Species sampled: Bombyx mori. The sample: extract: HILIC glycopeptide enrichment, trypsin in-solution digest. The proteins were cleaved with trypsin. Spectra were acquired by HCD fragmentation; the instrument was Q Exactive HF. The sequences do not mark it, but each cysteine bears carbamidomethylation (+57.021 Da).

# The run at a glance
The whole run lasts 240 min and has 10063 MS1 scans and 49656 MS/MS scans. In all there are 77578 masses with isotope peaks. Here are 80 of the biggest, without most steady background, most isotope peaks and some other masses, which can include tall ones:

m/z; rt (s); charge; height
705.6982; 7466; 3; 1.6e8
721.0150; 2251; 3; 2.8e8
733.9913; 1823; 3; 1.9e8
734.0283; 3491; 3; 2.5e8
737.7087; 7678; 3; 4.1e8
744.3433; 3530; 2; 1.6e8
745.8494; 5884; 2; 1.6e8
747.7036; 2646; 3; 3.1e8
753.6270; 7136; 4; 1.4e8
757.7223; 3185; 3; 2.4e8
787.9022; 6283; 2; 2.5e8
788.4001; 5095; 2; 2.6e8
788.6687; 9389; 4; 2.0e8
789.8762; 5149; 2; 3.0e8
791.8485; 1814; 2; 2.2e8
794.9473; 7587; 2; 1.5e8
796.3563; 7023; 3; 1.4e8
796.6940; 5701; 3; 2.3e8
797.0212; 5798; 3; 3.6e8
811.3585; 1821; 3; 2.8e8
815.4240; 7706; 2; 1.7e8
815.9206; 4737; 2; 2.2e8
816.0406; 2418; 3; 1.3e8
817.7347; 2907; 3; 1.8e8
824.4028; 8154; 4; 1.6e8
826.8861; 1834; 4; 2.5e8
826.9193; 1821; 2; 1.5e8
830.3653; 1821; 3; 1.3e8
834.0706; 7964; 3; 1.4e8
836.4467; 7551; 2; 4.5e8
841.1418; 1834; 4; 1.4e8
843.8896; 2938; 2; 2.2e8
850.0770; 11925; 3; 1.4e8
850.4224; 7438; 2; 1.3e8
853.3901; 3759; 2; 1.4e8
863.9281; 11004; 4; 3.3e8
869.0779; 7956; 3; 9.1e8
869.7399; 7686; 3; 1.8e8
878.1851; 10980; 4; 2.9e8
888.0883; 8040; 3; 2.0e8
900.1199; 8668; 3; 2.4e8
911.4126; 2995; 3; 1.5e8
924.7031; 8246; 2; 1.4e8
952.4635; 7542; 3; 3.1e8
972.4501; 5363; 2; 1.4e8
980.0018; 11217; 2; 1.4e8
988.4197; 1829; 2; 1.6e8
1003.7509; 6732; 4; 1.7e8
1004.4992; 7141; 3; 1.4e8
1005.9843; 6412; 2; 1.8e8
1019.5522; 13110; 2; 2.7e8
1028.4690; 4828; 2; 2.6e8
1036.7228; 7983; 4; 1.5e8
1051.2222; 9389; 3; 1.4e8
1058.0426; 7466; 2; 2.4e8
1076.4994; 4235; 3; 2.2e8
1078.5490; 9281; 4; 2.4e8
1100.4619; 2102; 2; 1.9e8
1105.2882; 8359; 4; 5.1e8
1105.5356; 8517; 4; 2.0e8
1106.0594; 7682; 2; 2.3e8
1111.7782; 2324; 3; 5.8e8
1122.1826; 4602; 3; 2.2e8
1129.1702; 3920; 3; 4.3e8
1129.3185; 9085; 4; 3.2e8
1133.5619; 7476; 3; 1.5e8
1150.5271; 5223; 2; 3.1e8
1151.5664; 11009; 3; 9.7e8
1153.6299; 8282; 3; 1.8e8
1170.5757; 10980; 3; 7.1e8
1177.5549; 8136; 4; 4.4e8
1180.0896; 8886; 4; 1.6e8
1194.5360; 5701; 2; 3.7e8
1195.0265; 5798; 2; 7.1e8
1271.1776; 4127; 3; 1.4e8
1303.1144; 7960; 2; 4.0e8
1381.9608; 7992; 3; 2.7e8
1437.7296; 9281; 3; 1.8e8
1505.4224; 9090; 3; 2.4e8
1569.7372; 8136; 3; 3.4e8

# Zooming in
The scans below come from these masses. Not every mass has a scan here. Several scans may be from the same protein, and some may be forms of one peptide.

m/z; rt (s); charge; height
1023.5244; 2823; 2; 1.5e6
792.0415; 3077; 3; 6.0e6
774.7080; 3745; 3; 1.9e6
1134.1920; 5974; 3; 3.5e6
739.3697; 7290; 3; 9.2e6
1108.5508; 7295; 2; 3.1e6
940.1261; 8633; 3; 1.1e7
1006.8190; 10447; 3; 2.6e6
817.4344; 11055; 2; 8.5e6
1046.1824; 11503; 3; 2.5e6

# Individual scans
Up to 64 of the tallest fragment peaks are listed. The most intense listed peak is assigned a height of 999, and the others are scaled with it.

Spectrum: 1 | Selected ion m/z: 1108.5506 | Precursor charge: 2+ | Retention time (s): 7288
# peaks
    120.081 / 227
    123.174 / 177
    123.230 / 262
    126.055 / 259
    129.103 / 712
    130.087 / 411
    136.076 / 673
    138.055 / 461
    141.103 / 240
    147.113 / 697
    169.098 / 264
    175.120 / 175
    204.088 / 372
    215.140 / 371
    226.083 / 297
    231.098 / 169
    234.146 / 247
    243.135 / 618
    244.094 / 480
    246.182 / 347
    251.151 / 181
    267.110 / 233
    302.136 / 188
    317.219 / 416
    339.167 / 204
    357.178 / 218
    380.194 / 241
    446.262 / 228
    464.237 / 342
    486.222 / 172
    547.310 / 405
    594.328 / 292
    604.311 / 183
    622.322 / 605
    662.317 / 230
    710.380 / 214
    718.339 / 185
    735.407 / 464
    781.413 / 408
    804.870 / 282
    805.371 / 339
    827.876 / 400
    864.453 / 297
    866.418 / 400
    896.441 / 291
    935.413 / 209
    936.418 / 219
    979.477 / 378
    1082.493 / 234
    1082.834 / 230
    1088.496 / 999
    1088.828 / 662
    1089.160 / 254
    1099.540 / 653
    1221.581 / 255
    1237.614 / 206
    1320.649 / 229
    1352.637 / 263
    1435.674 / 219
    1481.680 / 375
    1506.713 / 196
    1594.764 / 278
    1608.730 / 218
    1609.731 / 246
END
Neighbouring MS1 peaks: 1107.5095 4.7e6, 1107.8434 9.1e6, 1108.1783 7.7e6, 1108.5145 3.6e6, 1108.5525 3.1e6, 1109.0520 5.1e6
Peak labels: 147.113 = y_1 +K | 246.182 = y_2 +V | 317.219 = y_3 +A | 446.262 = y_4 +E | 547.310 = y_5 +T | 710.380 = y_6 +Y | 781.413 = y_7 +A | 896.441 = y_8 +D | 1237.614 = y_11 +QNV | 1352.637 = y_12 +D | 1481.680 = y_13 +E | 1594.764 = y_14 +L | 866.418 = y_15^2 +H | 243.135 = b_2 +EL | 622.322 = b_5 +IEH | 735.407 = b_6 +L | 864.453 = b_7 +E | 979.477 = b_8 +D | 1221.581 = b_10 +QN | 1320.649 = b_11 +V | 1435.674 = b_12 +D | 718.339 = b_12^2 | 1506.713 = b_13 +A | 129.103 = y_1-18 | 130.087 = y_1-17 | 604.311 = b_5-18 | 215.140 = a_2 | 594.328 = a_5 | 1099.540 = precursor-18^2 | 231.098 = internal TE | 244.094 = internal DQ | 251.151 = internal HL | 267.110 = internal EH | 302.136 = internal TEA | 380.194 = internal IEH | 486.222 = internal LEDQ | 136.076 = imm Y
Proposed peptide: ELIEHLEDQNVDAYTEAVK
ID confidence: 0.98
Other contenders: n/a

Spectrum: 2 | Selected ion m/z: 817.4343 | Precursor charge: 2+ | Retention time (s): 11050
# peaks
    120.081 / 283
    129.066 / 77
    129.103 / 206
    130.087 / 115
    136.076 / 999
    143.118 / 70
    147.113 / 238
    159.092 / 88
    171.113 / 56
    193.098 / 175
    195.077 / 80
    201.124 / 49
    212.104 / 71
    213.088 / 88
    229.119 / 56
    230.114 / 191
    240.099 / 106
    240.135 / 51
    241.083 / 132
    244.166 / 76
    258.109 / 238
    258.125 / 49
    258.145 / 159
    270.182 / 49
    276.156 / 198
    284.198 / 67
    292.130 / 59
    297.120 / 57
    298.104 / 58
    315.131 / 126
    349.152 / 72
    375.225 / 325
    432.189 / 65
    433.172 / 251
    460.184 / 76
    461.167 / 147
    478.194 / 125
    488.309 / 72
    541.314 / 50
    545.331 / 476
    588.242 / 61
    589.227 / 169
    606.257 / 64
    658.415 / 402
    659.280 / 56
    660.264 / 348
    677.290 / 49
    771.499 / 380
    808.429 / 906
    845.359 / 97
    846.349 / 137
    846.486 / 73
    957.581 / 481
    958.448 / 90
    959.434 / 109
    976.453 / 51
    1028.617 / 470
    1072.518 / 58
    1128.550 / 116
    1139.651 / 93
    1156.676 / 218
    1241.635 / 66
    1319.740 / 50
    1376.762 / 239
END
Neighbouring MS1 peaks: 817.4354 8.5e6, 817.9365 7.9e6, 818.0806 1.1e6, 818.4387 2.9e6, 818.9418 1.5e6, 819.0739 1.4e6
Peak labels: 147.113 = y_1 +K | 276.156 = y_2 +E | 375.225 = y_3 +V | 488.309 = y_4 +I | 545.331 = y_5 +G | 658.415 = y_6 +I | 771.499 = y_7 +I | 957.581 = y_8 +W | 1028.617 = y_9 +A | 1156.676 = y_10 +Q | 1319.740 = y_11 +Y | 1376.762 = y_12 +G | 258.109 = b_2 +QE | 315.131 = b_3 +G | 478.194 = b_4 +Y | 606.257 = b_5 +Q | 677.290 = b_6 +A | 976.453 = b_8 +WI | 129.103 = y_1-18 | 130.087 = y_1-17 | 258.145 = y_2-18 | 1139.651 = y_10-17 | 240.099 = b_2-18 | 241.083 = b_2-17 | 297.120 = b_3-18 | 298.104 = b_3-17 | 460.184 = b_4-18 | 461.167 = b_4-17 | 588.242 = b_5-18 | 589.227 = b_5-17 | 659.280 = b_6-18 | 660.264 = b_6-17 | 845.359 = b_7-18 | 846.349 = b_7-17 | 958.448 = b_8-18 | 959.434 = b_8-17 | 1072.518 = b_9-17 | 1128.550 = b_10-18 | 1241.635 = b_11-18 | 230.114 = a_2 | 808.429 = precursor-18^2 | 143.118 = internal IG-28 | 171.113 = internal IG | 201.124 = internal VE-28 | 229.119 = internal VE | 258.125 = internal AW | 270.182 = internal GIV | 284.198 = internal IIG | 292.130 = internal YQ | 349.152 = internal GYQ | 136.076 = imm Y | 159.092 = imm W
Proposed peptide: QEGYQAWIIGIVEK
ID confidence: 0.99
Other contenders: n/a

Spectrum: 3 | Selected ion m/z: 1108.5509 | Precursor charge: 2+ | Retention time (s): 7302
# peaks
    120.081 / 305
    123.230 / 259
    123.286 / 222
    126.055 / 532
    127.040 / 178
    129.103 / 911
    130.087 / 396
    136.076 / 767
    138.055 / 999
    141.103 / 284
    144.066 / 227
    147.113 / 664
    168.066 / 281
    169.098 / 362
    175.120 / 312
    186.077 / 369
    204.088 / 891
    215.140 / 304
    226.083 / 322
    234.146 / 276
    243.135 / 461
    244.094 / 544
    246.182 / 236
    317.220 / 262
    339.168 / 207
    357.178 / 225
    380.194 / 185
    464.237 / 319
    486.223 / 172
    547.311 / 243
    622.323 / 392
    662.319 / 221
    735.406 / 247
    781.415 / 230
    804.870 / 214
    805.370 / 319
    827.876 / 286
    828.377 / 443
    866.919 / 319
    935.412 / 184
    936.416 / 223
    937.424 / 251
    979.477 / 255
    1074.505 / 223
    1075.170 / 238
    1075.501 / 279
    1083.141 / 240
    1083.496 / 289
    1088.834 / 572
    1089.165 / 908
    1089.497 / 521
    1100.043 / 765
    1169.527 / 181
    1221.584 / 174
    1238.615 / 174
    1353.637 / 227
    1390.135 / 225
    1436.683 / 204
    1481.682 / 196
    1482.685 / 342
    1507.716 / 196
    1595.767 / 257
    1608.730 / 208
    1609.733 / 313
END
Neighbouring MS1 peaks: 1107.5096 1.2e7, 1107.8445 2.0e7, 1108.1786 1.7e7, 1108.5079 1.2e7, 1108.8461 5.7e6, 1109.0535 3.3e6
The same precursor as scan 1 and at about the same time. Recurring here: scan 1's b_8, b_10, y_1, y_2, y_3, y_5, y_7 and y_13.
Peak labels: 147.113 = y_1 +K | 246.182 = y_2 +V | 317.220 = y_3 +A | 547.311 = y_5 +TE | 781.415 = y_7 +AY | 1481.682 = y_13 | 243.135 = b_2 +EL | 622.323 = b_5 +IEH | 735.406 = b_6 +L | 979.477 = b_8 +ED | 1221.584 = b_10 +QN | 129.103 = y_1-18 | 130.087 = y_1-17 | 215.140 = a_2 | 380.194 = internal IEH | 486.223 = internal LEDQ | 136.076 = imm Y | 1482.685 = y_13 iso1
Proposed peptide: ELIEHLEDQNVDAYTEAVK
ID confidence: 0.98
Other contenders: n/a

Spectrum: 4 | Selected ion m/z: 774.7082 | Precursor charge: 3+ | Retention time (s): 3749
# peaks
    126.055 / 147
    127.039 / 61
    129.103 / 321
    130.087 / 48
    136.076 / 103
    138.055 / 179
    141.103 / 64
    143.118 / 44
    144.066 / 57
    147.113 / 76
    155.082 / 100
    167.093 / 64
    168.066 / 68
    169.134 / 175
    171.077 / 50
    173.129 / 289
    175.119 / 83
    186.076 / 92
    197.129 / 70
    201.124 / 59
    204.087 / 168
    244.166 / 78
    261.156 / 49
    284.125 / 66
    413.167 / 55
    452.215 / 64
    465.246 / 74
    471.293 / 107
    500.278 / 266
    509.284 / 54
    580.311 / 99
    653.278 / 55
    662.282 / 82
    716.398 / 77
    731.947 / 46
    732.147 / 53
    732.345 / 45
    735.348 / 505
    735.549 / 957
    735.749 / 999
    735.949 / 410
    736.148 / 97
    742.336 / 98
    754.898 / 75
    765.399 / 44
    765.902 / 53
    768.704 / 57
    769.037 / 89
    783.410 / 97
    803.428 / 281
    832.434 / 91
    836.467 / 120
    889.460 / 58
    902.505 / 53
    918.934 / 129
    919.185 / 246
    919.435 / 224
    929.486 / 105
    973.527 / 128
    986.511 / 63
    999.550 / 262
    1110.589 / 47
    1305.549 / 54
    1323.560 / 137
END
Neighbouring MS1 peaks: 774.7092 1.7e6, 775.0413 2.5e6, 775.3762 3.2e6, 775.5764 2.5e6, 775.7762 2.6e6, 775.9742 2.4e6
Peak labels: 147.113 = y_1 +K | 261.156 = y_3 +GG | 471.293 = y_5 +PL | 716.398 = y_8 +GST | 803.428 = y_9 +S | 902.505 = y_10 +V | 999.550 = y_11 +P | 500.278 = y_11^2 | 919.435 = y_19^2 | 1323.560 = b_14 | 662.282 = b_14^2 | 129.103 = y_1-18 | 130.087 = y_1-17 | 732.345 = b_8-18 | 1305.549 = b_14-18 | 653.278 = b_14-18^2 | 768.704 = precursor-18^3 | 769.037 = precursor-17^3
Proposed peptide: GSSPGVQHNEGDGTPVSGSTPLGGK
ID confidence: 0.90
Other contenders: n/a

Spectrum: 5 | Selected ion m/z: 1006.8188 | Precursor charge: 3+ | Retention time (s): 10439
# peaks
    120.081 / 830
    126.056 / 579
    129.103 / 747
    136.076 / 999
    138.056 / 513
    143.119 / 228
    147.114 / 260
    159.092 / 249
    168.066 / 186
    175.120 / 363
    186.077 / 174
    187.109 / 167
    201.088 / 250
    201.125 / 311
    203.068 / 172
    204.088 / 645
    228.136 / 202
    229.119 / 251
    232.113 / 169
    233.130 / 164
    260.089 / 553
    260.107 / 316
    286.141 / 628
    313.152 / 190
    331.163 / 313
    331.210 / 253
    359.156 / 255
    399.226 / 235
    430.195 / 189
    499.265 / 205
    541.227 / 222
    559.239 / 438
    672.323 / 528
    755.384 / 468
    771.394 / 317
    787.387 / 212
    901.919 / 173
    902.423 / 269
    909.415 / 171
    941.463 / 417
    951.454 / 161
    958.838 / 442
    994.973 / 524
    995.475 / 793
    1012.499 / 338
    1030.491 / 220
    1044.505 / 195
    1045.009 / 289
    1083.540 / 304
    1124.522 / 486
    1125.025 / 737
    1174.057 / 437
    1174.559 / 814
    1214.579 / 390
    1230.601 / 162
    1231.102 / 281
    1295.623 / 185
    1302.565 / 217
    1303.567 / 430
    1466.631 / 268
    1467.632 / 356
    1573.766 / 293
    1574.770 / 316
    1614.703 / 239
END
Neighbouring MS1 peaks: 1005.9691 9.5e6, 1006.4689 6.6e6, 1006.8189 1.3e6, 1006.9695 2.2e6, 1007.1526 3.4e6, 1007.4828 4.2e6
Peak labels: 147.114 = y_1 +K | 499.265 = y_4 +HNT | 755.384 = y_7 +GAQ | 941.463 = y_8 +W | 1012.499 = y_9 +A | 1083.540 = y_10 +A | 1214.579 = y_11 +M | 1573.766 = y_14 +PYV | 787.387 = y_14^2 | 901.919 = y_16^2 +ND | 951.454 = y_17^2 +V | 994.973 = y_18^2 +S | 1044.505 = y_19^2 +V | 1124.522 = y_20^2 +C | 1174.057 = y_21^2 +V | 1230.601 = y_22^2 +I | 203.068 = b_2 +SD | 260.089 = b_3 +G | 359.156 = b_4 +V | 430.195 = b_5 +A | 559.239 = b_6 +E | 672.323 = b_7 +I | 771.394 = b_8 +V | 1030.491 = b_10 +CV | 129.103 = y_1-18 | 995.475 = y_9-17 | 541.227 = b_6-18 | 331.163 = a_4 | 187.109 = internal VS | 201.088 = internal AE | 228.136 = internal GVA | 232.113 = internal VC-28 | 260.107 = internal VC | 136.076 = imm Y | 159.092 = imm W | 902.423 = y_16^2 iso1 | 1045.009 = y_19^2 iso1 | 1125.025 = y_20^2 iso1 | 1174.559 = y_21^2 iso1 | 1231.102 = y_22^2 iso1 | 1574.770 = y_14 iso1
Proposed peptide: SDGVAEIVCVSVNDPYVMAAWGAQHNTK
ID confidence: 0.99
Other contenders: n/a
Probably co-isolated: DLGLFYGSSYFCGPDGVR [z=2] - 175.120 = y_1 | 229.119 = b_2 | 286.141 = b_3 | 331.210 = y_3 | 399.226 = b_4 | 1467.632 = b_13

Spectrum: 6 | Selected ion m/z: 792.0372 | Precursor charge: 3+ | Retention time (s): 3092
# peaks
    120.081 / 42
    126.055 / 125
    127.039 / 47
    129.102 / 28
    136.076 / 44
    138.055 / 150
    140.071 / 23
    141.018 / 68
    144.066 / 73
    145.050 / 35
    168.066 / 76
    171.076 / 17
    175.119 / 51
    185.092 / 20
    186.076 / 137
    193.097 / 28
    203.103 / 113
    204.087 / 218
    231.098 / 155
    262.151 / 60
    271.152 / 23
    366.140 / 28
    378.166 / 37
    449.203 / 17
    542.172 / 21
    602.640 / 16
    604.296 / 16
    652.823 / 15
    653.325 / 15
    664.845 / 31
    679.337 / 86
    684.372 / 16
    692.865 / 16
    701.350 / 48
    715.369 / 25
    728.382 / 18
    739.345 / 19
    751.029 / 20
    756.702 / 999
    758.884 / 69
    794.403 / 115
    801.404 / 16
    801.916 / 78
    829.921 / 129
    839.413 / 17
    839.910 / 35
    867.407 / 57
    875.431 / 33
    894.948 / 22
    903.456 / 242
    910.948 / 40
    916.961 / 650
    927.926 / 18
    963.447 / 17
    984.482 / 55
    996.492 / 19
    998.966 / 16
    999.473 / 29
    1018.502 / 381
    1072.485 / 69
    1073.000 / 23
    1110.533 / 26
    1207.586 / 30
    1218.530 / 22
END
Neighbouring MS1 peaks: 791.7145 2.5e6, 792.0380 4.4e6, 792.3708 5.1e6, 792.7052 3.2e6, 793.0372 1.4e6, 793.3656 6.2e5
Peak labels: none
Proposed peptide: no confident match

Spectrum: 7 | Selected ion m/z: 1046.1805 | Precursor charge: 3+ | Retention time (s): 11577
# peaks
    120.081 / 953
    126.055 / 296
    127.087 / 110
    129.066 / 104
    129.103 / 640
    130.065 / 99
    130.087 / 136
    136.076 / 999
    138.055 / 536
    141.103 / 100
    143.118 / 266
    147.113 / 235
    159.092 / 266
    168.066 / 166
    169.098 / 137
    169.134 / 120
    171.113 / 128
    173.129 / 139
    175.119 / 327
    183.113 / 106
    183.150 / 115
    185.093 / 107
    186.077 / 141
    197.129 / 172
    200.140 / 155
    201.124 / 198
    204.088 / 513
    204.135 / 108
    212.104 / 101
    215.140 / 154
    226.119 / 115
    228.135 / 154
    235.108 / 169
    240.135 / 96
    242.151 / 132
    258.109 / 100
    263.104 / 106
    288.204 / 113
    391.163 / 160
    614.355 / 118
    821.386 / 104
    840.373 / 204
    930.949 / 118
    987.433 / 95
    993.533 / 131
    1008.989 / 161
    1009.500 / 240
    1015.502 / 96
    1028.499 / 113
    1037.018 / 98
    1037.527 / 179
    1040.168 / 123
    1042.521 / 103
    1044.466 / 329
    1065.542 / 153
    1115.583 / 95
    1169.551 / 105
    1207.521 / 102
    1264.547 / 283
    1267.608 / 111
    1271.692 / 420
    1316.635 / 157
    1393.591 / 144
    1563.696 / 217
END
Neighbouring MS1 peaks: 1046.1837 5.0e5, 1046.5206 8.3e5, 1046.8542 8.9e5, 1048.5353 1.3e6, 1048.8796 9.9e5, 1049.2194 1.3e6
Peak labels: 175.119 = y_1 +R | 930.949 = y_16^2 | 1008.989 = y_18^2 +GV | 1065.542 = y_19^2 +I | 1316.635 = y_23^2 | 263.104 = b_2 +DF | 391.163 = b_4 +AG | 235.108 = a_2 | 1040.168 = precursor-17^3 | 242.151 = internal AGI | 120.081 = imm F | 159.092 = imm W | 1009.500 = y_18^2 iso1
Proposed peptide: DFAGIDCQVIGVSTDSEFSHLAWINTPR with an M+1 precursor
ID confidence: 0.70
Other contenders: another sequence or form [0.30]

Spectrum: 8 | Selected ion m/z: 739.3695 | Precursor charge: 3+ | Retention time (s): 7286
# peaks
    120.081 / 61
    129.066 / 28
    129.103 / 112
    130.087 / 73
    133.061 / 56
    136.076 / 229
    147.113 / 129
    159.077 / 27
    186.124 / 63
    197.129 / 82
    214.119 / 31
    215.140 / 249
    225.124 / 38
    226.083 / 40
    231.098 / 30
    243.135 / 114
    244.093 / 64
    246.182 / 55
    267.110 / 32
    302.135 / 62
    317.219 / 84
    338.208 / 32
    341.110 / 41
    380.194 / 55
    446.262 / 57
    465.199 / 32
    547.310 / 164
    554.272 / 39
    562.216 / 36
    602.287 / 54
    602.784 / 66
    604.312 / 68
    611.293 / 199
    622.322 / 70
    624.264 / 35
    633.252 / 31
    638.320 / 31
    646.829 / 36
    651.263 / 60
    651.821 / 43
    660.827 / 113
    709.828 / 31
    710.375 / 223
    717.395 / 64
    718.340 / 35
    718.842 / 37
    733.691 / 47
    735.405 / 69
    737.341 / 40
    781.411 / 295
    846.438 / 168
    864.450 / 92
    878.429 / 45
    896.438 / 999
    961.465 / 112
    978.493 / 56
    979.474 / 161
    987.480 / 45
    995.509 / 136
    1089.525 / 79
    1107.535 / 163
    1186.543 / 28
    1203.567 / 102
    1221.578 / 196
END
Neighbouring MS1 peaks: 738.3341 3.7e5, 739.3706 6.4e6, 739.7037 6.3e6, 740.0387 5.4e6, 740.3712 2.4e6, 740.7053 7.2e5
The same neutral mass as scan 1, in a different charge state and at about the same time. The peaks in common include that scan's y_1, y_2, y_3, y_4, y_5, y_6, y_7 and y_8.
Peak labels: 147.113 = y_1 +K | 246.182 = y_2 +V | 317.219 = y_3 +A | 446.262 = y_4 +E | 547.310 = y_5 +T | 710.375 = y_6 +Y | 781.411 = y_7 +A | 896.438 = y_8 +D | 995.509 = y_9 +V | 987.480 = y_17^2 | 243.135 = b_2 +EL | 622.322 = b_5 +IEH | 735.405 = b_6 +L | 864.450 = b_7 +E | 979.474 = b_8 +D | 1107.535 = b_9 +Q | 554.272 = b_9^2 | 1221.578 = b_10 +N | 611.293 = b_10^2 | 660.827 = b_11^2 +V | 718.340 = b_12^2 +D | 129.103 = y_1-18 | 130.087 = y_1-17 | 878.429 = y_8-18 | 225.124 = b_2-18 | 338.208 = b_3-18 | 604.312 = b_5-18 | 717.395 = b_6-18 | 846.438 = b_7-18 | 961.465 = b_8-18 | 1089.525 = b_9-18 | 1203.567 = b_10-18 | 602.287 = b_10-18^2 | 602.784 = b_10-17^2 | 651.821 = b_11-18^2 | 709.828 = b_12-17^2 | 215.140 = a_2 | 733.691 = precursor-17^3 | 186.124 = internal NV-28 | 214.119 = internal NV | 231.098 = internal TE | 244.093 = internal DQ | 267.110 = internal EH | 302.135 = internal TEA | 380.194 = internal IEH | 465.199 = internal AYTE | 136.076 = imm Y | 718.842 = b_12^2 iso1
Proposed peptide: ELIEHLEDQNVDAYTEAVK
ID confidence: 0.99
Other contenders: n/a

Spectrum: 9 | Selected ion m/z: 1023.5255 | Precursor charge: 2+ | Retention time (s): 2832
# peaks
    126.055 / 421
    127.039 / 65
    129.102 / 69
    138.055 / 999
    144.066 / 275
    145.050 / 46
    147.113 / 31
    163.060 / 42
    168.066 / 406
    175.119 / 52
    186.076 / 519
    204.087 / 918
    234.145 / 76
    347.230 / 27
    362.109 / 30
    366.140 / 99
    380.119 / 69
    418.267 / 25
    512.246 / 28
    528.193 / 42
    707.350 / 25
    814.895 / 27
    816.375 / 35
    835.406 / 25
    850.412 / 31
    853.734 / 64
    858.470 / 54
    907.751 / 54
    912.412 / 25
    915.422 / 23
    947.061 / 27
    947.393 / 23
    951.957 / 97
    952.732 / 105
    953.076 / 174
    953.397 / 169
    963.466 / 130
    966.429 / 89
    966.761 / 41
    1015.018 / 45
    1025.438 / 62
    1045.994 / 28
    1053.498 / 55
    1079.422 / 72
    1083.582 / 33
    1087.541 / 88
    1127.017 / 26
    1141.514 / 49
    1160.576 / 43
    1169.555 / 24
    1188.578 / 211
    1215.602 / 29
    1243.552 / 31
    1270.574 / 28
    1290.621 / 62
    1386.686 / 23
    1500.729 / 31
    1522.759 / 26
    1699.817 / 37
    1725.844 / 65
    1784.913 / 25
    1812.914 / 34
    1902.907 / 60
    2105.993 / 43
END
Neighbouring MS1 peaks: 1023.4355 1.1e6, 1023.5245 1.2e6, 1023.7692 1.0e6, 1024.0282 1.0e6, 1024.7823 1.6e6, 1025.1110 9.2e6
Peak labels: 147.113 = y_1 +K | 234.145 = y_2 +S | 347.230 = y_3 +I | 418.267 = y_4 +A | 858.470 = y_8 | 1083.582 = y_10 +PQ | 707.350 = b_6 | 835.406 = b_7 +Q | 963.466 = b_8 +Q | 1188.578 = b_10 +PQ | 1386.686 = b_12 +PT | 1500.729 = b_13 +N | 814.895 = b_14^2 +Q | 1699.817 = b_15 +A | 850.412 = b_15^2 | 1812.914 = b_16 +I | 129.102 = y_1-18 | 1160.576 = a_10 | 1784.913 = a_16 | 1015.018 = precursor-17^2
Proposed peptide: (-17.03)-QNRPVEQQPQPTNQAISK
ID confidence: 0.90
Other contenders: n/a

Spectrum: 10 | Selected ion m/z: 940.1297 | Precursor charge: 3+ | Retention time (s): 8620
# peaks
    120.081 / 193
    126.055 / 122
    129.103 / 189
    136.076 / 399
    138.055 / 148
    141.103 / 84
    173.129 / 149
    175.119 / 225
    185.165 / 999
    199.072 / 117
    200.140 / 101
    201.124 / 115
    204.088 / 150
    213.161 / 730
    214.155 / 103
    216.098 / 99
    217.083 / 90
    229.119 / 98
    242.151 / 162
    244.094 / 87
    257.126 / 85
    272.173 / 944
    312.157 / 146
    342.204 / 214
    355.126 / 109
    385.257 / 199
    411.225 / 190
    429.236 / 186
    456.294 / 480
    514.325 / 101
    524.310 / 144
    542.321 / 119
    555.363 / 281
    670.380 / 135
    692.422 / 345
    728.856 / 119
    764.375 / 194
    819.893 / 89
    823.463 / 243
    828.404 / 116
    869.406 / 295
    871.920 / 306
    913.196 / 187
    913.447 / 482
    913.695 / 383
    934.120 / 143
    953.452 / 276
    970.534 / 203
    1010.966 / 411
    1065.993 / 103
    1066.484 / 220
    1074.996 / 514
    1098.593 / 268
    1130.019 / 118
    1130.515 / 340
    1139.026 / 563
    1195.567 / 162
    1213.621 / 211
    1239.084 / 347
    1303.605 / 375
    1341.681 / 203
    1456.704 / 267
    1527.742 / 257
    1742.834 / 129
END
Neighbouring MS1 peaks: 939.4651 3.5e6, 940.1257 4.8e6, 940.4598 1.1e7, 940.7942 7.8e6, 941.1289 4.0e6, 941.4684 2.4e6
Peak labels: 175.119 = y_1 +R | 272.173 = y_2 +P | 385.257 = y_3 +I | 456.294 = y_4 +A | 555.363 = y_5 +V | 692.422 = y_6 +H | 823.463 = y_7 +M | 970.534 = y_8 +F | 1098.593 = y_9 +Q | 1213.621 = y_10 +D | 1341.681 = y_11 +Q | 1456.704 = y_12 +D | 728.856 = y_12^2 | 1527.742 = y_13 +A | 764.375 = y_13^2 | 828.404 = y_14^2 +Q | 1742.834 = y_15 +S | 871.920 = y_15^2 | 953.452 = y_16^2 +Y | 1010.966 = y_17^2 +D | 1074.996 = y_18^2 +Q | 1139.026 = y_19^2 +Q | 1195.567 = y_20^2 +L | 1239.084 = y_21^2 +S | 1303.605 = y_22^2 +E | 869.406 = y_22^3 | 213.161 = b_2 +LV | 342.204 = b_3 +E | 429.236 = b_4 +S | 542.321 = b_5 +L | 670.380 = b_6 +Q | 819.893 = y_14-17^2 | 1065.993 = y_18-18^2 | 1066.484 = y_18-17^2 | 1130.019 = y_19-18^2 | 1130.515 = y_19-17^2 | 411.225 = b_4-18 | 524.310 = b_5-18 | 185.165 = a_2 | 514.325 = a_5 | 934.120 = precursor-18^3 | 173.129 = internal SL-28 | 199.072 = internal ES-18 | 201.124 = internal SL | 214.155 = internal LQ-28 | 216.098 = internal SQ | 217.083 = internal ES | 229.119 = internal VE | 242.151 = internal LQ | 244.094 = internal QD | 257.126 = internal QQ | 120.081 = imm F | 136.076 = imm Y
Proposed peptide: LVESLQQDYSQADQDQFMHVAIPR
ID confidence: 0.99
Other contenders: n/a

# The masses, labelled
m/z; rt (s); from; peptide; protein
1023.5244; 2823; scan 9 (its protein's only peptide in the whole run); (-17.03)-QNRPVEQQPQPTNQAISK; Signal recognition particle 19 kDa protein (Q1HQ41) (rests on one peptide)
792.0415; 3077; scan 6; no label; -
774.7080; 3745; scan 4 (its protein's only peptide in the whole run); GSSPGVQHNEGDGTPVSGSTPLGGK; protein-serine/threonine phosphatase (A0A8R2AJA5) (rests on one peptide)
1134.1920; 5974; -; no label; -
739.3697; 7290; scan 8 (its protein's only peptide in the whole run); ELIEHLEDQNVDAYTEAVK; Alpha-soluble NSF attachment protein (A0A8R2AG35) (rests on one peptide)
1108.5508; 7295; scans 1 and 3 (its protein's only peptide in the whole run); ELIEHLEDQNVDAYTEAVK; Alpha-soluble NSF attachment protein (A0A8R2AG35) (rests on one peptide)
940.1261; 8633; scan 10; LVESLQQDYSQADQDQFMHVAIPR; sps1
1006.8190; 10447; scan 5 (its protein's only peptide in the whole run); SDGVAEIVCVSVNDPYVMAAWGAQHNTK; Peroxiredoxin-5 (Q1HQ45) (rests on one peptide)
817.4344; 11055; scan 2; QEGYQAWIIGIVEK; sps1
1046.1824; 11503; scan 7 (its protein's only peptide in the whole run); DFAGIDCQVIGVSTDSEFSHLAWINTPR with an M+1 precursor (uncertain); thioredoxin-dependent peroxiredoxin (Q1HPQ1), if the peptide is right (rests on one peptide)

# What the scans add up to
- Scans 2 and 10: 2 peptides of Selenophosphate synthetase (sps1, Q3HR35). These scans cover residues 66-89 and 369-382 of its 402 residues.